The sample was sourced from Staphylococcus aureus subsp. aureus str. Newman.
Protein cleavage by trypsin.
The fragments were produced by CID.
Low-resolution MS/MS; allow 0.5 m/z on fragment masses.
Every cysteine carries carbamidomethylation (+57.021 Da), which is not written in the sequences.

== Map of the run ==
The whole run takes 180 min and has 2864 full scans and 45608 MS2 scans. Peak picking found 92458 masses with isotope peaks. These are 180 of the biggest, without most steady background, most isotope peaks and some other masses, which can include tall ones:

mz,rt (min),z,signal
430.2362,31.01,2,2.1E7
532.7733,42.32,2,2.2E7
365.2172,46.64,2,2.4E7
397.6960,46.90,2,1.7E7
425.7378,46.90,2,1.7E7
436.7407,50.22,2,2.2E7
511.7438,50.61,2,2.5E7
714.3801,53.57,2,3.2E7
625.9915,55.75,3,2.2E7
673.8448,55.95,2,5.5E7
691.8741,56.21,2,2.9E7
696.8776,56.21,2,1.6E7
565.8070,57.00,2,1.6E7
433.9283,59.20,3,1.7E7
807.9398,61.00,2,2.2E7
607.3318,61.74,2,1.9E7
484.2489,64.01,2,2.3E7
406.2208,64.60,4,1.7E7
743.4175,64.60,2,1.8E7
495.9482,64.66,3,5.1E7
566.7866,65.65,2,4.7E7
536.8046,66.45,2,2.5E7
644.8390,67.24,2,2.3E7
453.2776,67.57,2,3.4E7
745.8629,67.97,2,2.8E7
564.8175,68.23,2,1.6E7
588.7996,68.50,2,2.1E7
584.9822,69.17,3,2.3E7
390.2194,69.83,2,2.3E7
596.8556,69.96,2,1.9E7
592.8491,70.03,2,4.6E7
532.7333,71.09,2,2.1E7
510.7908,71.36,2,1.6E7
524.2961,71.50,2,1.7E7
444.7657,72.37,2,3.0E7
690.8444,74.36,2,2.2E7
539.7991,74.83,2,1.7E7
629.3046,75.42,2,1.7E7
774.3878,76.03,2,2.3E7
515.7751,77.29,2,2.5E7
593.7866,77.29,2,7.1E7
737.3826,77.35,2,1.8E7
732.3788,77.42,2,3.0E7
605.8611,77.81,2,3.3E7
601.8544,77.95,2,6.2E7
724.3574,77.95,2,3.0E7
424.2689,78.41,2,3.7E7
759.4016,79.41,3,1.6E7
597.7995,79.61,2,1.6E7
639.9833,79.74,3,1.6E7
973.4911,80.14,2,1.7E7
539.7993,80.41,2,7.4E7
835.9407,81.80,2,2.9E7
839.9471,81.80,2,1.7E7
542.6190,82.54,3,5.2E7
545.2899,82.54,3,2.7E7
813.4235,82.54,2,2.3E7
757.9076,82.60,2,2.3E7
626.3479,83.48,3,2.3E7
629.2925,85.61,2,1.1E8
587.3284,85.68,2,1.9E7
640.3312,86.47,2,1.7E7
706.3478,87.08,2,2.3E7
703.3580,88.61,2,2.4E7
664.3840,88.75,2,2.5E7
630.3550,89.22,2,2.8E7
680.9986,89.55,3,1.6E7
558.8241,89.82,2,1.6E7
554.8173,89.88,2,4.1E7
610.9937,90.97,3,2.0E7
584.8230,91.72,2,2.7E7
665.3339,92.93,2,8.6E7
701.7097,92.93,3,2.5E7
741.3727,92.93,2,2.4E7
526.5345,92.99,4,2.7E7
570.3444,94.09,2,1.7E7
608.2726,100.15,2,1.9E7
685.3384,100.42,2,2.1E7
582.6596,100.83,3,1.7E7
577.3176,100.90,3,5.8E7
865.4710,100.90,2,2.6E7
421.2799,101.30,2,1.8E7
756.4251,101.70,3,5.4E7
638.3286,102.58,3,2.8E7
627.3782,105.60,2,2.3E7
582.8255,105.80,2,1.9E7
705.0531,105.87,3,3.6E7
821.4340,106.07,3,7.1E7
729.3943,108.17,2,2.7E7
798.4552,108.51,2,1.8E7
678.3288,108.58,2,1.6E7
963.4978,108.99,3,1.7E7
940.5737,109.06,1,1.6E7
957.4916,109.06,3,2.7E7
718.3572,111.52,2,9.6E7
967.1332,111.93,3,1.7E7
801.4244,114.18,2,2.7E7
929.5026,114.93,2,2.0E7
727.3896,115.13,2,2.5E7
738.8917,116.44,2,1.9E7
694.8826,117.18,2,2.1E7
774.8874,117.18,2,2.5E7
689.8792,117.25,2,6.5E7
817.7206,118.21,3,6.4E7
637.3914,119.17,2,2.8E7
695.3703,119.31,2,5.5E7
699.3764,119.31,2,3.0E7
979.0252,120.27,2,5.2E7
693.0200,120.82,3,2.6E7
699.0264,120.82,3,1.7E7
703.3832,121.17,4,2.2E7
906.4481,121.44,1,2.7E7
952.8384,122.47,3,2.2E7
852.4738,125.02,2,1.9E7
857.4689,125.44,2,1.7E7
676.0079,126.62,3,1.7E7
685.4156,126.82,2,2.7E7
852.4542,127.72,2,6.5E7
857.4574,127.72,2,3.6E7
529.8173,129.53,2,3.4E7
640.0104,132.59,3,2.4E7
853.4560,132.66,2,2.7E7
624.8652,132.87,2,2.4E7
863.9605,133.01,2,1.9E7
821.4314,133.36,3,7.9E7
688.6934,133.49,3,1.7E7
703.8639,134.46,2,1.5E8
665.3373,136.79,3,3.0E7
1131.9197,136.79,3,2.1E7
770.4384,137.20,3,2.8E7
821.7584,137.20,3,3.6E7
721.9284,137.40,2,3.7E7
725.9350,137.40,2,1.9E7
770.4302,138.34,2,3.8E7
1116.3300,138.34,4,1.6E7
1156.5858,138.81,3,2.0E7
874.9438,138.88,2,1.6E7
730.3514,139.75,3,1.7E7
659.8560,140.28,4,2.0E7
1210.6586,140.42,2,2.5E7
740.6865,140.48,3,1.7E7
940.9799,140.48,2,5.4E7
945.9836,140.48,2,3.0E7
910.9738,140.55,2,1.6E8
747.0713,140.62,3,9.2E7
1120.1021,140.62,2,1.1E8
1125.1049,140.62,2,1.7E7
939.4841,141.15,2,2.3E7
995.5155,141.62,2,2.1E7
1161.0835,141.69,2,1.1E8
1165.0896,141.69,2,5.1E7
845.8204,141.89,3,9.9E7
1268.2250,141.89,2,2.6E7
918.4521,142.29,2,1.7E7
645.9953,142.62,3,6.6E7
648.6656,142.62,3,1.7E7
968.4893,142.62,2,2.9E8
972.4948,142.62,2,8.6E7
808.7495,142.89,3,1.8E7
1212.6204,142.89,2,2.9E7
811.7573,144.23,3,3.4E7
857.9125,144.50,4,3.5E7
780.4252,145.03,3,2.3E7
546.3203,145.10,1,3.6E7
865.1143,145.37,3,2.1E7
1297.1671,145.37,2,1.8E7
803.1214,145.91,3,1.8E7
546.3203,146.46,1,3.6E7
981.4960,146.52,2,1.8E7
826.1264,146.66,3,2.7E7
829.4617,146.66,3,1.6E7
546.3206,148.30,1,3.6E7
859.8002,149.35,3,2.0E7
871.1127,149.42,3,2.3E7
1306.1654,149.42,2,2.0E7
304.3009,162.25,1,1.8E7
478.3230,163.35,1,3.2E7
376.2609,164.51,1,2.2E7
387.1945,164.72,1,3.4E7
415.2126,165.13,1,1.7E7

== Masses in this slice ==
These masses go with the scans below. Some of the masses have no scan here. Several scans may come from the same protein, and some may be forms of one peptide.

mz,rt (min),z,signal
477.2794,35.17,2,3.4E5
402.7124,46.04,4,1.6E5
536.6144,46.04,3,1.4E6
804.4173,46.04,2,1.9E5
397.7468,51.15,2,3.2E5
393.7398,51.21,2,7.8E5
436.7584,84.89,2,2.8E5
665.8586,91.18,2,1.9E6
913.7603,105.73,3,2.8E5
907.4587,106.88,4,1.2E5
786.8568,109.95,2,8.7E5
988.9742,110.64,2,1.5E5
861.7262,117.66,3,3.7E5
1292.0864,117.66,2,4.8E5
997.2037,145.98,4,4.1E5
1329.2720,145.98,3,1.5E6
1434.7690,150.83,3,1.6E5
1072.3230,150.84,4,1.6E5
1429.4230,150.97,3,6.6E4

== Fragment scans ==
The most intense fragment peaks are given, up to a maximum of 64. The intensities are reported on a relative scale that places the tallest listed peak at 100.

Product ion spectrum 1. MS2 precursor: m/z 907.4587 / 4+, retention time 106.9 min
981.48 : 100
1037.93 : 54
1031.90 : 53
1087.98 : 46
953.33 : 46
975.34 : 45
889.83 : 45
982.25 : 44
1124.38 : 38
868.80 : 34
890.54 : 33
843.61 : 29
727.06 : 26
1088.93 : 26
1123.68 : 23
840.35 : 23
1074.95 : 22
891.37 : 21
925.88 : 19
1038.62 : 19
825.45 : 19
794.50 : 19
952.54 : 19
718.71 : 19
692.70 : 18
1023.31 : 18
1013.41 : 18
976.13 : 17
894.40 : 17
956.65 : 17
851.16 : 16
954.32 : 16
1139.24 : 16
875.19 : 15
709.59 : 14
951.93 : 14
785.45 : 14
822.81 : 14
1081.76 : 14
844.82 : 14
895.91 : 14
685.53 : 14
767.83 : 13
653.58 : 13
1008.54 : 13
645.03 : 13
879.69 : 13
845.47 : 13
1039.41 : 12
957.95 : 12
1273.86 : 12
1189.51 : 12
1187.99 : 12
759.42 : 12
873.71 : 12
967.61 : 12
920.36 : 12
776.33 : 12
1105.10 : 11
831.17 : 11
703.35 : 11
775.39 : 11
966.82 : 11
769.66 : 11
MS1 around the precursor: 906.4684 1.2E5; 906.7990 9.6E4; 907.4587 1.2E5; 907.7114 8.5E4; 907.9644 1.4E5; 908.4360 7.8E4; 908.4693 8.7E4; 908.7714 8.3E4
Identified fragments: y10 1189.51 | y16 2+ 868.80 | y19 2+ 1031.90 | y20 2+ 1087.98 | y21 2+ 1123.68 | b7 825.45 | b13 2+ 727.06 | b16 2+ 889.83 | b18 2+ or y18 2+ 975.34
Hits: {"THVNFLLENNAQAIIVNGTTAESPTLTTDEKER": "fairly high"}
Source protein: 4-hydroxy-tetrahydrodipicolinate synthase (dapA, A6QGU6)

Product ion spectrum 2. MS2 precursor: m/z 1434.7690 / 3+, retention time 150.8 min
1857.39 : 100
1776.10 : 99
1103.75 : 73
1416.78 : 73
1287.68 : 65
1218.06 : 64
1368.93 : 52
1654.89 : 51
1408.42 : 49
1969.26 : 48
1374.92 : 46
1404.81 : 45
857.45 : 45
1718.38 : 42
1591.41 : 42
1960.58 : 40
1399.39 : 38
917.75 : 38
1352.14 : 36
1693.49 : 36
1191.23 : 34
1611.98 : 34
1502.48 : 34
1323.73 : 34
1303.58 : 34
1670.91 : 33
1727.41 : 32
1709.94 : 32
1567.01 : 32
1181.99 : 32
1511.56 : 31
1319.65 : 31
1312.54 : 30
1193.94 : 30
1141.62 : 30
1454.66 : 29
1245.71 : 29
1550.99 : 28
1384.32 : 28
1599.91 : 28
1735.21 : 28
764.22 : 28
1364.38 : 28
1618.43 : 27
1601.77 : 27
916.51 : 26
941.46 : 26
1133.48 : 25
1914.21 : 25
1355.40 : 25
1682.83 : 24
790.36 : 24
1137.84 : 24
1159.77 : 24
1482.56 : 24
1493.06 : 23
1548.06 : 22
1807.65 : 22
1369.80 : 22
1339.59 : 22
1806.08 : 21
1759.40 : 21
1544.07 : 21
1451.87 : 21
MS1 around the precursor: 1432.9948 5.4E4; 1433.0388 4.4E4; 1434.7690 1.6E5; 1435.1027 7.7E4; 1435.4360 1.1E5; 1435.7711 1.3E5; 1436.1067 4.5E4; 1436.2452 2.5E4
Identified fragments: y8 917.75 | y10 1103.75 | y13 1374.92 | y19 1969.26 | y24 2+ 1312.54 | y25 2+ 1368.93 | y28 2+ 1511.56 | y31 2+ 1682.83 | y32 2+ 1718.38 | y33 2+ 1776.10 | y34 2+ 1857.39 | y35 2+ 1914.21 | b13 1451.87 | b24 2+ 1352.14 | b25 2+ 1408.42 | b28 2+ 1544.07 | b31 2+ 1693.49 | b33 2+ 1807.65 | b25-H2O 2+ 1399.39 | b29-H2O 2+ 1591.41
Hits: {"EFQALYDAQQSGLDIQDQFK[Label:13C(6)15N(2)]PIGTLLSALSVDINPIPIK[Label:13C(6)15N(2)]": "high"}
Source protein: 4-hydroxy-tetrahydrodipicolinate synthase (dapA, A6QGU6)

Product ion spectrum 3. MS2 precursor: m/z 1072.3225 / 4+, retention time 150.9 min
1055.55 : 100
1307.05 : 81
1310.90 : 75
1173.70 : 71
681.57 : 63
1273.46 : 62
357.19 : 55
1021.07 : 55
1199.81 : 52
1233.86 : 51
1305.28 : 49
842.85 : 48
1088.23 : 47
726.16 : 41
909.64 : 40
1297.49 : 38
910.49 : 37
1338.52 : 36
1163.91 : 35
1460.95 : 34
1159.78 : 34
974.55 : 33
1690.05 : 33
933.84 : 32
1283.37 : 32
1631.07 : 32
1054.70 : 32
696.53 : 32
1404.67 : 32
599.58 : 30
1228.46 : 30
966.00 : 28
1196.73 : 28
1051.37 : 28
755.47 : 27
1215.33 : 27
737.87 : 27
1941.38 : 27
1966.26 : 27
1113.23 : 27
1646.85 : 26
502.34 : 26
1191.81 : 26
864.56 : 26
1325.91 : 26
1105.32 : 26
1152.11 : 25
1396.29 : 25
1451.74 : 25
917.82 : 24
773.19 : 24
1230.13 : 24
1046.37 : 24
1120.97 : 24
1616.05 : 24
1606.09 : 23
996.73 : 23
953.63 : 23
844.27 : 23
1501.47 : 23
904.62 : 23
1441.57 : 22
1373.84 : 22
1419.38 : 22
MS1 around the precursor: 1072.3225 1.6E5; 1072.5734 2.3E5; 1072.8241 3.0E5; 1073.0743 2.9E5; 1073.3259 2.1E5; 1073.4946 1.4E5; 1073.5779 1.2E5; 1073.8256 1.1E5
Identified fragments: y3 357.19 | y6 681.57 | y8 909.64 | y36 2+ 1941.38 | b12 1338.52 | b13 1451.74 | b16 2+ 904.62 | b20 2+ 1163.91 | b23 2+ 1297.49 | b25 2+ 1404.67 | b26 2+ 1460.95 | y11-NH3 1191.81 | b30-H2O 2+ 1631.07
Hits: {"EFQALYDAQQSGLDIQDQFKPIGTLLSALSVDINPIPIK": "fairly high"}
Source protein: 4-hydroxy-tetrahydrodipicolinate synthase (dapA, A6QGU6)

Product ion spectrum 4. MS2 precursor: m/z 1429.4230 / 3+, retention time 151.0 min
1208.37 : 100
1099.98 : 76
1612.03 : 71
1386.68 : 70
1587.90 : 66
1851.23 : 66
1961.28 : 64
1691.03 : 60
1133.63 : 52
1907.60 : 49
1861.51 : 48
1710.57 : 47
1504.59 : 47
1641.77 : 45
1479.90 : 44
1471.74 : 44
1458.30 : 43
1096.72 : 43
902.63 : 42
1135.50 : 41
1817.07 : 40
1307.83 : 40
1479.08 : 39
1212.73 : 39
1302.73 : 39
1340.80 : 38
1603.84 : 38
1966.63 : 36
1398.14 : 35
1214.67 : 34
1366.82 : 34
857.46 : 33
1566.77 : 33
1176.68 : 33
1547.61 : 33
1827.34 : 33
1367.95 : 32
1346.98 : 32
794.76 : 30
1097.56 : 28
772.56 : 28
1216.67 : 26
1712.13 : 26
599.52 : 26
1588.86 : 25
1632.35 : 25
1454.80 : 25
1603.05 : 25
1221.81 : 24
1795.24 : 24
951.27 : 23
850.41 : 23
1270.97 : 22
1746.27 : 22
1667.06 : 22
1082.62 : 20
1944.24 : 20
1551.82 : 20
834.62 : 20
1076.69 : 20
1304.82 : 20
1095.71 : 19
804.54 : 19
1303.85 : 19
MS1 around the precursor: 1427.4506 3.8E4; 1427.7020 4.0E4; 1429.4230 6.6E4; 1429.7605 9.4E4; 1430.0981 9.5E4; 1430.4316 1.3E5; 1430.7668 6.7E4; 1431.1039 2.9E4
Identified fragments: y7 794.76 | y10 1095.71 | y13 1366.82 | y14 1479.90 | y19 1961.28 | y32 2+ 1710.57 | y38 3+ 1386.68 | b14 1566.77 | b19 2+ 1099.98 | b27 2+ 1504.59 | y19-NH3 1944.24 | b7-NH3 850.41 | y13 isotope 1367.95
Hits: {"EFQALYDAQQSGLDIQDQFKPIGTLLSALSVDINPIPIK": "fairly high"}
Source protein: 4-hydroxy-tetrahydrodipicolinate synthase (dapA, A6QGU6)

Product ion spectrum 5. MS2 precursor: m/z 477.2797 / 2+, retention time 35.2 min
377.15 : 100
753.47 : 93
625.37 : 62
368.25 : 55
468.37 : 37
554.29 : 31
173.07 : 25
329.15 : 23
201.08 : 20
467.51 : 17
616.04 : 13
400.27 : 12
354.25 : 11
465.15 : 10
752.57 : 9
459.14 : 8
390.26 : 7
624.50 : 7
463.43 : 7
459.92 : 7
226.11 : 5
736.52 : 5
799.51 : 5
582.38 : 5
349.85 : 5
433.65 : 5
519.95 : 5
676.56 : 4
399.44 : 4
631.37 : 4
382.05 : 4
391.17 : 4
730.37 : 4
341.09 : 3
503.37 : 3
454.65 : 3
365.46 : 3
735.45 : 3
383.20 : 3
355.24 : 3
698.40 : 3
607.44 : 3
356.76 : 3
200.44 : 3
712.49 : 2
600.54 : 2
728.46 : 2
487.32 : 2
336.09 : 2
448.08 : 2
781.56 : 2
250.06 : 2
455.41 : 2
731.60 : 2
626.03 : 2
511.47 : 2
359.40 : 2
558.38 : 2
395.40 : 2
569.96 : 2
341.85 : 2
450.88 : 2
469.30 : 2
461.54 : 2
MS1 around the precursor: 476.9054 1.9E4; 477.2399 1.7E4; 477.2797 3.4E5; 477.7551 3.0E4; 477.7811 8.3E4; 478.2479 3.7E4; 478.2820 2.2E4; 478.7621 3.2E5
Identified fragments: y2 226.11 | y3 354.25 | y4 467.51 | y5 554.29 | y6 625.37 | y7 753.47 | y7 2+ 377.15 | b2 201.08 | b3 329.15 | b4 400.27 | b5 487.32 | b6 600.54 | b7 728.46 | b8 799.51 | y6-H2O 607.44 | y7-H2O 735.45 | y7-H2O 2+ 368.25 | b6-H2O 582.38 | b8-H2O 781.56 | a2 173.07 | precursor-H2O 2+ 468.37 | y3 isotope 355.24
Hits: {"SIQASIQAK[Label:13C(6)15N(2)]": "high"}
Source protein: 4-hydroxy-tetrahydrodipicolinate synthase (dapA, A6QGU6)

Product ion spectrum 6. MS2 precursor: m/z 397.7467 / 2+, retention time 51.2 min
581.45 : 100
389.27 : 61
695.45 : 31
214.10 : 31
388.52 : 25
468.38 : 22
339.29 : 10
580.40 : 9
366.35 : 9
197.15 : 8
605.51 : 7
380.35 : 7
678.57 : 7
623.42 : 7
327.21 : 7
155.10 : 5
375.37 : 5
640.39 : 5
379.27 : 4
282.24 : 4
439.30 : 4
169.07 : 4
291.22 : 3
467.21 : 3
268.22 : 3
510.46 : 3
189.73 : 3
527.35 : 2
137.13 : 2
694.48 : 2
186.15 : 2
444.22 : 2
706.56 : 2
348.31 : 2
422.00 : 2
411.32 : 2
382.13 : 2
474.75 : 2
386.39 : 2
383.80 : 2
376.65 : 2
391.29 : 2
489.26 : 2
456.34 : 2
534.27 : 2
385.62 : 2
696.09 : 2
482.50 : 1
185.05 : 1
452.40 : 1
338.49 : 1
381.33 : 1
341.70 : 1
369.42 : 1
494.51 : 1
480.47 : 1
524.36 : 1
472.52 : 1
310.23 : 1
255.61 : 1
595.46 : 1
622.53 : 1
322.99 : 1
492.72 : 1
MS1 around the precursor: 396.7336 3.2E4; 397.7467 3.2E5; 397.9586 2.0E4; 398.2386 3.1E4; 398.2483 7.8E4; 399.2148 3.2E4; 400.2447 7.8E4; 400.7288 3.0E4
Identified fragments: y1 155.10 | y2 268.22 | y3 339.29 | y4 468.38 | y5 581.45 | y5 2+ 291.22 | y6 695.45 | b2 214.10 | b3 327.21 | b5 527.35 | b6 640.39 | y1-H2O 137.13 | b2-NH3 197.15 | b4-NH3 439.30 | b6-NH3 623.42 | a2 186.15 | precursor-H2O 2+ 388.52
Hits: {"VNIEALK[Label:13C(6)15N(2)]": "medium", "VNLEALK[Label:13C(6)15N(2)]": "very low"}
Mass alone cannot separate the I and L versions.
Source protein: 4-hydroxy-tetrahydrodipicolinate synthase (dapA, A6QGU6)

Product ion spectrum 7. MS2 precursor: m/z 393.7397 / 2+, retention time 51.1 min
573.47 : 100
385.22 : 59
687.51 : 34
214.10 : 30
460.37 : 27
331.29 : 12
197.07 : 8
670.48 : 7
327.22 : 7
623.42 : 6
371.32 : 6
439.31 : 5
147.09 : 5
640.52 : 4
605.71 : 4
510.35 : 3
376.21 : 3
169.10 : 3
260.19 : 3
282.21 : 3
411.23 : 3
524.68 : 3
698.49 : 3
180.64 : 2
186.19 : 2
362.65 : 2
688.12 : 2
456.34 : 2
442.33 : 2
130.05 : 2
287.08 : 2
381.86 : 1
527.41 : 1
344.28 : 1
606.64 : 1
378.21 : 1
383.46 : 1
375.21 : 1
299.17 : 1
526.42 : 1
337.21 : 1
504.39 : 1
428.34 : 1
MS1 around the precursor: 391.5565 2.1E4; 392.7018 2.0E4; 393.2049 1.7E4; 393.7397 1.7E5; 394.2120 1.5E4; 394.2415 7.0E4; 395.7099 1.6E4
Identified fragments: y1 147.09 | y2 260.19 | y3 331.29 | y4 460.37 | y5 573.47 | y6 687.51 | b2 214.10 | b3 327.22 | b6 640.52 | y6-NH3 670.48 | b2-NH3 197.07 | b4-NH3 439.31 | b5-NH3 510.35 | b6-NH3 623.42 | a2 186.19 | precursor-H2O 2+ 385.22
Hits: {"VNIEALK": "low", "VNLEALK": "low"}
Mass alone cannot separate the I and L versions.
Source protein: 4-hydroxy-tetrahydrodipicolinate synthase (dapA, A6QGU6)

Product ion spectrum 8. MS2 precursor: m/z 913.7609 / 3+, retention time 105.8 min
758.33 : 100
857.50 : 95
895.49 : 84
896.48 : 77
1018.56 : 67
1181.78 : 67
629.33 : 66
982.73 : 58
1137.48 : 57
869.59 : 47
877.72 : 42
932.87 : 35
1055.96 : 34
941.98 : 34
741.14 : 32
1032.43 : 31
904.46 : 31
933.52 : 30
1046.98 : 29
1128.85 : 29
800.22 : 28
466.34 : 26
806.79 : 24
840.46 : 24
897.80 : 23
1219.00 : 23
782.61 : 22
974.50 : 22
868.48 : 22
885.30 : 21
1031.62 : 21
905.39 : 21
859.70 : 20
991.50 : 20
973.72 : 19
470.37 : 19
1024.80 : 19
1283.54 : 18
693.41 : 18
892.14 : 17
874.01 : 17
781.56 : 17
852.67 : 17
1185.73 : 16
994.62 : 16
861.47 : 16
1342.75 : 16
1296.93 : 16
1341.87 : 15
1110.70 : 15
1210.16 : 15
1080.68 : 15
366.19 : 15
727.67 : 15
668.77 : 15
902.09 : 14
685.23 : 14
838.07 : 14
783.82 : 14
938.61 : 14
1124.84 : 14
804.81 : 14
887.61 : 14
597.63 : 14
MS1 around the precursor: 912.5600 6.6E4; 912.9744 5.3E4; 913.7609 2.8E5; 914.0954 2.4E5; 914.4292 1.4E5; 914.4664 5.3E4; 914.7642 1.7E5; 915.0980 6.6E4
Identified fragments: y3 466.34 | y4 629.33 | y5 758.33 | y6 857.50 | y9 1185.73 | y14 2+ 861.47 | b9 1018.56 | b10 1181.78 | b17 2+ 941.98 | b18 2+ 991.50 | b19 2+ 1055.96 | b20 2+ 1137.48 | b21 2+ 1219.00 | y6-NH3 840.46 | b18-H2O 2+ 982.73 | b21-H2O 2+ 1210.16
Hits: {"RIDTNSFALYSGNDDNVVEYYQR": "high"}
Source protein: 4-hydroxy-tetrahydrodipicolinate synthase (dapA, A6QGU6)

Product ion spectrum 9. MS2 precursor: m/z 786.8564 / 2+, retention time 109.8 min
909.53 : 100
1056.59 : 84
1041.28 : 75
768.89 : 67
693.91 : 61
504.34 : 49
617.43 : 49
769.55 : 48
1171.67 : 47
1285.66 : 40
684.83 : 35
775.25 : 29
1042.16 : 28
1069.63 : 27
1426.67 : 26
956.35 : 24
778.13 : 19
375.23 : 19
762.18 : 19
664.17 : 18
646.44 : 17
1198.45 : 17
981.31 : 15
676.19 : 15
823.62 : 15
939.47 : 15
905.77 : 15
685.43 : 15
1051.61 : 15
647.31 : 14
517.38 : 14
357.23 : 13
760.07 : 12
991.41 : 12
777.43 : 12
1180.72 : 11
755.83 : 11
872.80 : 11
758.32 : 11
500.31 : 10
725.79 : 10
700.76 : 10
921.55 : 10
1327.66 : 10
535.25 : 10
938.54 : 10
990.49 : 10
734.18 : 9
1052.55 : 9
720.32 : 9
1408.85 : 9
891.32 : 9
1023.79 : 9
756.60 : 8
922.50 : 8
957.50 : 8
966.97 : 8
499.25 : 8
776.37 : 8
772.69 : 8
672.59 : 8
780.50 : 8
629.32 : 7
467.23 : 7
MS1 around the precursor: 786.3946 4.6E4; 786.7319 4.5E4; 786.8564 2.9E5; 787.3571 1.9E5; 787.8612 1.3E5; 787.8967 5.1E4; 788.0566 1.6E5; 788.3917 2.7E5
Identified fragments: y3 375.23 | y4 504.34 | y5 617.43 | y6 780.50 | y7 909.53 | y8 1056.59 | y9 1171.67 | y10 1285.66 | y11 2+ 693.91 | b5 517.38 | b6 664.17 | b8 956.35 | b9 1069.63 | b10 1198.45 | b11 1327.66 | b12 1426.67 | y3-H2O 357.23 | b5-H2O 499.25 | b5-NH3 500.31 | b8-NH3 939.47 | precursor-H2O 2+ 778.13 | b8 isotope 957.50
Hits: {"DATNDFEYLEEVK": "high"}
Source protein: 4-hydroxy-tetrahydrodipicolinate synthase (dapA, A6QGU6)

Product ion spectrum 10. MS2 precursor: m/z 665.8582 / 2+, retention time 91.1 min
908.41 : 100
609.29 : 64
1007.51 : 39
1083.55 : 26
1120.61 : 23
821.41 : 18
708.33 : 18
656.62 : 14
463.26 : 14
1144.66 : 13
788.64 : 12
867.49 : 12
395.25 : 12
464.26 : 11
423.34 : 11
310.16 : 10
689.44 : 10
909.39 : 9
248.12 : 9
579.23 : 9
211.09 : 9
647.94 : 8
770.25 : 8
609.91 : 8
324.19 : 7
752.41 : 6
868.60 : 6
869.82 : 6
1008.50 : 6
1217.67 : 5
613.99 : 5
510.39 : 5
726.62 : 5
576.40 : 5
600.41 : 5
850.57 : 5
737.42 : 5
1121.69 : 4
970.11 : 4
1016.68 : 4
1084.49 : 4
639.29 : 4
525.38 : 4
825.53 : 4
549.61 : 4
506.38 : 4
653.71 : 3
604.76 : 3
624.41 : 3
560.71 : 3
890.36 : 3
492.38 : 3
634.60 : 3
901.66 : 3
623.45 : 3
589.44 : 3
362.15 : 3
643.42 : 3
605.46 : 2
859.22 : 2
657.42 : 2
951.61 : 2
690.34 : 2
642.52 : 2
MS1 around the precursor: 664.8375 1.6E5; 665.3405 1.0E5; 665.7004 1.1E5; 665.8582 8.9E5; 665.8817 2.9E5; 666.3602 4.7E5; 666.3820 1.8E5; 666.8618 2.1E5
Identified fragments: y2 248.12 | y4 464.26 | y5 579.23 | y6 708.33 | y7 821.41 | y8 908.41 | y9 1007.51 | y10 1120.61 | y11 1217.67 | y11 2+ 609.29 | b2 211.09 | b3 324.19 | b4 423.34 | b5 510.39 | b6 623.45 | b7 752.41 | b8 867.49 | b10 1083.55 | y8-H2O 890.36 | b5-H2O 492.38 | b6-H2O 605.46 | a4 395.25 | precursor-H2O 2+ 656.62 | b8 isotope 868.60 | y8 isotope 909.39 | y9 isotope 1008.50 | b10 isotope 1084.49 | y10 isotope 1121.69
Hits: {"LPLVSLEDTDTK": "high"}
Source protein: 4-hydroxy-tetrahydrodipicolinate synthase (dapA, A6QGU6)

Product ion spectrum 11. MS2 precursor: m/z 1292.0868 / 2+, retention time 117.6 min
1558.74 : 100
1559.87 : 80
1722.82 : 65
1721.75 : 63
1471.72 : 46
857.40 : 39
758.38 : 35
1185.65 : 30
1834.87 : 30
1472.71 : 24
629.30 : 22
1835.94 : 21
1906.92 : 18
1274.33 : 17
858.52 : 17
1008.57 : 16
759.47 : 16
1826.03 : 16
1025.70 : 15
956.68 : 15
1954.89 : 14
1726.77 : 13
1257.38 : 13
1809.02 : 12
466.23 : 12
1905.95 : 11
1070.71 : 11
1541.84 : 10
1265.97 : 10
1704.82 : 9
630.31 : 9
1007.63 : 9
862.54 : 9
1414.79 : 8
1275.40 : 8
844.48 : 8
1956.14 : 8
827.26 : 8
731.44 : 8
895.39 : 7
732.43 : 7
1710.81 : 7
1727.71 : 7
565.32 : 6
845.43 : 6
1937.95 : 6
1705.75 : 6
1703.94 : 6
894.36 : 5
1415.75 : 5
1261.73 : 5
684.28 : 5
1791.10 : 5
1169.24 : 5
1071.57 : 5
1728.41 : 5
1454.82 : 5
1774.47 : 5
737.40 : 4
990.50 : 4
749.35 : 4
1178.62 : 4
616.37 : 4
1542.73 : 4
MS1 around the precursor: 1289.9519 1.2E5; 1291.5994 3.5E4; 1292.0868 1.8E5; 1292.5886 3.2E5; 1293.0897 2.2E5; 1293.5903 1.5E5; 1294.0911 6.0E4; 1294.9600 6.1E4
Against scan 8, the neutral mass is about 156.10 Da lighter. Shared peaks include scan 8's y3, y4, y5, y6 and y9. Moved by the same mass: that scan's b9 to 862.54 (b8 here), b10 to 1025.70 (b9 here).
Identified fragments: y3 466.23 | y4 629.30 | y5 758.38 | y6 857.40 | y7 956.68 | y9 1185.65 | y11 1414.79 | y12 1471.72 | y13 1558.74 | y14 1721.75 | y15 1834.87 | y16 1905.95 | b7 749.35 | b8 862.54 | b9 1025.70 | b16 1726.77 | b17 1826.03 | b18 1954.89 | y14-NH3 1704.82 | y20-H2O 2+ 1169.24 | b7-H2O 731.44 | b8-H2O 844.48 | b9-H2O 1007.63 | b9-NH3 1008.57 | b18-NH3 1937.95 | y8 or y18 2+ 1070.71 | y4 isotope 630.31 | y5 isotope 759.47 | y6 isotope 858.52 | y11 isotope 1415.75 | y12 isotope 1472.71 | y13 isotope 1559.87 | y14-NH3 isotope 1705.75 | y14 isotope 1722.82 | b16 isotope 1727.71 | y15 isotope 1835.94
Hits: {"IDTNSFALYSGNDDNVVEYYQR": "high"}
Source protein: 4-hydroxy-tetrahydrodipicolinate synthase (dapA, A6QGU6)

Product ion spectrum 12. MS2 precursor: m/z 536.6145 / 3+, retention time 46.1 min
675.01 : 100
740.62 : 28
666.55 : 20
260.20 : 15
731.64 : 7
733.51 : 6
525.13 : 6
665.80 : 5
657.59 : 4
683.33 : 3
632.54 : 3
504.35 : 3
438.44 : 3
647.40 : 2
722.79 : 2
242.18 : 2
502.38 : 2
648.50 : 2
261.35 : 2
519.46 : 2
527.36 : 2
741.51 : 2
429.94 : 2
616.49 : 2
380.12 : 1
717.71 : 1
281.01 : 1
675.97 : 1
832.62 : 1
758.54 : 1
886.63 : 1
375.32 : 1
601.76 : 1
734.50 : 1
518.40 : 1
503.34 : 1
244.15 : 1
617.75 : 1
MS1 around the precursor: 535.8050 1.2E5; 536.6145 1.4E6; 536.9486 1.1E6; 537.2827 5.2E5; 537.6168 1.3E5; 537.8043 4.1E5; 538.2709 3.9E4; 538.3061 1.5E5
Identified fragments: y2 260.20 | y4 504.35 | y5 632.54 | y6 733.51 | y11 2+ 683.33 | y12 2+ 740.62 | b5 647.40 | b7 2+ 438.44 | b11 2+ 675.01 | y6 isotope 734.50
Hits: {"KDQFKEVTQEDLK": "high"}
Source protein: Alkyl hydroperoxide reductase C (ahpC, P0A0B5)

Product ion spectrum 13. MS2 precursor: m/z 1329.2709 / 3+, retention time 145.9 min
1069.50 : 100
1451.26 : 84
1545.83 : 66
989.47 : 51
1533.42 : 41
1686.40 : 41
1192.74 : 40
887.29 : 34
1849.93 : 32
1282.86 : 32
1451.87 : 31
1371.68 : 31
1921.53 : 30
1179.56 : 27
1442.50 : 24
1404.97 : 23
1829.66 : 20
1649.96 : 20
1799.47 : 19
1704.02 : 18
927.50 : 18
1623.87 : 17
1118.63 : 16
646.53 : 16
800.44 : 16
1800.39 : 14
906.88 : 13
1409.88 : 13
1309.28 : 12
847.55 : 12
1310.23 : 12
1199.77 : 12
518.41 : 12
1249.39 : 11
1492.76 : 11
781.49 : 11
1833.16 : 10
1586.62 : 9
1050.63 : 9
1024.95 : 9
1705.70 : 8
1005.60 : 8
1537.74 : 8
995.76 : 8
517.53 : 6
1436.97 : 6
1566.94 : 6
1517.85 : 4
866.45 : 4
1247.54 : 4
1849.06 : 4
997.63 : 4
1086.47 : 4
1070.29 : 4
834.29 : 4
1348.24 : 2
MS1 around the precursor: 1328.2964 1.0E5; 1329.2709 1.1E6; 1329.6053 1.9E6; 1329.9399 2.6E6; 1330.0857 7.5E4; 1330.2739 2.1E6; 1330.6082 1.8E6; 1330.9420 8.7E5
Identified fragments: y5 646.53 | y9 1179.56 | y13 1649.96 | y16 2+ 989.47 | y18 2+ 1118.63 | y21 2+ 1309.28 | y31 2+ 1921.53 | b9 1086.47 | b16 1849.93 | b17 2+ 1005.60
Hits: {"GSWSVVCFYPADFSFVCPTELEDLQNQYEELQK": "fairly high"}
Source protein: Alkyl hydroperoxide reductase C (ahpC, P0A0B5)

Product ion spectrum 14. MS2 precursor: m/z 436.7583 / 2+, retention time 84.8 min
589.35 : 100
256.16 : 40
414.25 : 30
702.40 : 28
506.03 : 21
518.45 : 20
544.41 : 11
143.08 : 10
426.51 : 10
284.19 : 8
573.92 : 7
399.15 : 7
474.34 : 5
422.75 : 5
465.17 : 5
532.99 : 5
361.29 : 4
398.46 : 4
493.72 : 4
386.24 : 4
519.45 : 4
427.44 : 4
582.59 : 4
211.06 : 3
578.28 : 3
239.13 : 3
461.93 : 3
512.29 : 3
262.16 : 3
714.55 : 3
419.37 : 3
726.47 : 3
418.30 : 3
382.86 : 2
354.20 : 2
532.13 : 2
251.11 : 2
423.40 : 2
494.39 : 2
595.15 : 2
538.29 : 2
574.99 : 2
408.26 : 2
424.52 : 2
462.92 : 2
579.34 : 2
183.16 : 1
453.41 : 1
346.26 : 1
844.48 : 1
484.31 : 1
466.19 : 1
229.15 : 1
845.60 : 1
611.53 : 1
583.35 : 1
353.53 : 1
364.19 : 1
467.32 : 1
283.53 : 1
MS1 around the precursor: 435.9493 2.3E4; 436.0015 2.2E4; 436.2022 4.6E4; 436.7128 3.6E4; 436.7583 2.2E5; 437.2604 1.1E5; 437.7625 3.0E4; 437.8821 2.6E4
Identified fragments: y2 262.16 | y3 361.29 | y4 474.34 | y5 589.35 | y6 702.40 | b3 284.19 | b4 399.15 | b5 512.29 | b7 726.47 | a2 143.08 | a3 256.16
Hits: {"AVIDLVDK": "high"}
Source protein: a variant or close relative of 4-hydroxy-tetrahydrodipicolinate synthase (dapA, A6QGU6)

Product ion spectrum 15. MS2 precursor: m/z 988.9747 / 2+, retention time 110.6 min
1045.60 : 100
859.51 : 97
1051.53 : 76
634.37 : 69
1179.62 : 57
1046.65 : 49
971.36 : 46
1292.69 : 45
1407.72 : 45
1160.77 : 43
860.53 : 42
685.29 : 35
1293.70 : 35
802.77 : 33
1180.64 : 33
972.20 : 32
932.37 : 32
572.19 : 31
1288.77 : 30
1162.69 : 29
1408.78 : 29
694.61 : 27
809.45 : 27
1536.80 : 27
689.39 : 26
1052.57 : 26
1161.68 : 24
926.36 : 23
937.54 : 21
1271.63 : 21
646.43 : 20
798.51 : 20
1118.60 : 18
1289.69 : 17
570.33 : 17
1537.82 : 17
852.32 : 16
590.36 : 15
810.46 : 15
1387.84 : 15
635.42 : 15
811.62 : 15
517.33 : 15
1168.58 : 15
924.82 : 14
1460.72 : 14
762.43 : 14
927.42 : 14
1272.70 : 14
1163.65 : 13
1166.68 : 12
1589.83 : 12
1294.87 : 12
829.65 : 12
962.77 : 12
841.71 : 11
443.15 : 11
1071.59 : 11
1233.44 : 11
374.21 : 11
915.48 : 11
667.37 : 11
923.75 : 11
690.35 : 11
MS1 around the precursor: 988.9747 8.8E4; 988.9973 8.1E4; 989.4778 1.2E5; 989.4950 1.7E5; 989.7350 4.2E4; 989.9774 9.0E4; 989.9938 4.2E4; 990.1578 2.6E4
Identified fragments: y4 517.33 | y5 646.43 | y6 809.45 | y7 937.54 | y8 1051.53 | y9 1179.62 | y9 2+ 590.36 | y10 1292.69 | y11 1407.72 | y12 1536.80 | b5 570.33 | b6 685.29 | b7 798.51 | b8 926.36 | b10 1168.58 | b12 1460.72 | b13 1589.83 | b6-H2O 667.37 | y6 isotope 810.46 | b8 isotope 927.42 | y8 isotope 1052.57 | y9 isotope 1180.64 | y10 isotope 1293.70 | y11 isotope 1408.78 | y12 isotope 1537.82
Hits: {"PTELEDLQNQYEELQK": "high"}
Source protein: Alkyl hydroperoxide reductase C (ahpC, P0A0B5)

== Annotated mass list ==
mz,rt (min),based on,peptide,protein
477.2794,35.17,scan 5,SIQASIQAK[Label:13C(6)15N(2)],dapA
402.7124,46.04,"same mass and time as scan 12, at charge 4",KDQFKEVTQEDLK,ahpC
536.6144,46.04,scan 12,KDQFKEVTQEDLK,ahpC
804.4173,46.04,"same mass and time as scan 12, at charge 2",KDQFKEVTQEDLK,ahpC
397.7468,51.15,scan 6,VNIEALK[Label:13C(6)15N(2)] (I or L uncertain),dapA
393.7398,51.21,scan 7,VNIEALK (I or L uncertain),dapA
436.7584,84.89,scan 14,AVIDLVDK,a variant or close relative of dapA
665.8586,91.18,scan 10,LPLVSLEDTDTK,dapA
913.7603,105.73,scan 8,RIDTNSFALYSGNDDNVVEYYQR,dapA
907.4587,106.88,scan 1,THVNFLLENNAQAIIVNGTTAESPTLTTDEKER,dapA
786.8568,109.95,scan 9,DATNDFEYLEEVK,dapA
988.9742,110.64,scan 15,PTELEDLQNQYEELQK,ahpC
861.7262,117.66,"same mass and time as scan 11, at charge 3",IDTNSFALYSGNDDNVVEYYQR,dapA
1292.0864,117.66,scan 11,IDTNSFALYSGNDDNVVEYYQR,dapA
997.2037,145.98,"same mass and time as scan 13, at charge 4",GSWSVVCFYPADFSFVCPTELEDLQNQYEELQK,ahpC
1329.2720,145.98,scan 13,GSWSVVCFYPADFSFVCPTELEDLQNQYEELQK,ahpC
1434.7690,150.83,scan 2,EFQALYDAQQSGLDIQDQFK[Label:13C(6)15N(2)]PIGTLLSALSVDINPIPIK[Label:13C(6)15N(2)],dapA
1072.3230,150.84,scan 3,EFQALYDAQQSGLDIQDQFKPIGTLLSALSVDINPIPIK,dapA
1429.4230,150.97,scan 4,EFQALYDAQQSGLDIQDQFKPIGTLLSALSVDINPIPIK,dapA

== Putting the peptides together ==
- Scans 1, 2, 3, 4, 5, 6, 7, 8, 9, 10, 11 and 14: 9 peptides of 4-hydroxy-tetrahydrodipicolinate synthase (dapA, A6QGU6) or of its close relatives.
- Scans 12, 13 and 15: 3 peptides of Alkyl hydroperoxide reductase C (ahpC, P0A0B5). These scans cover residues 20-65 of its 189 residues.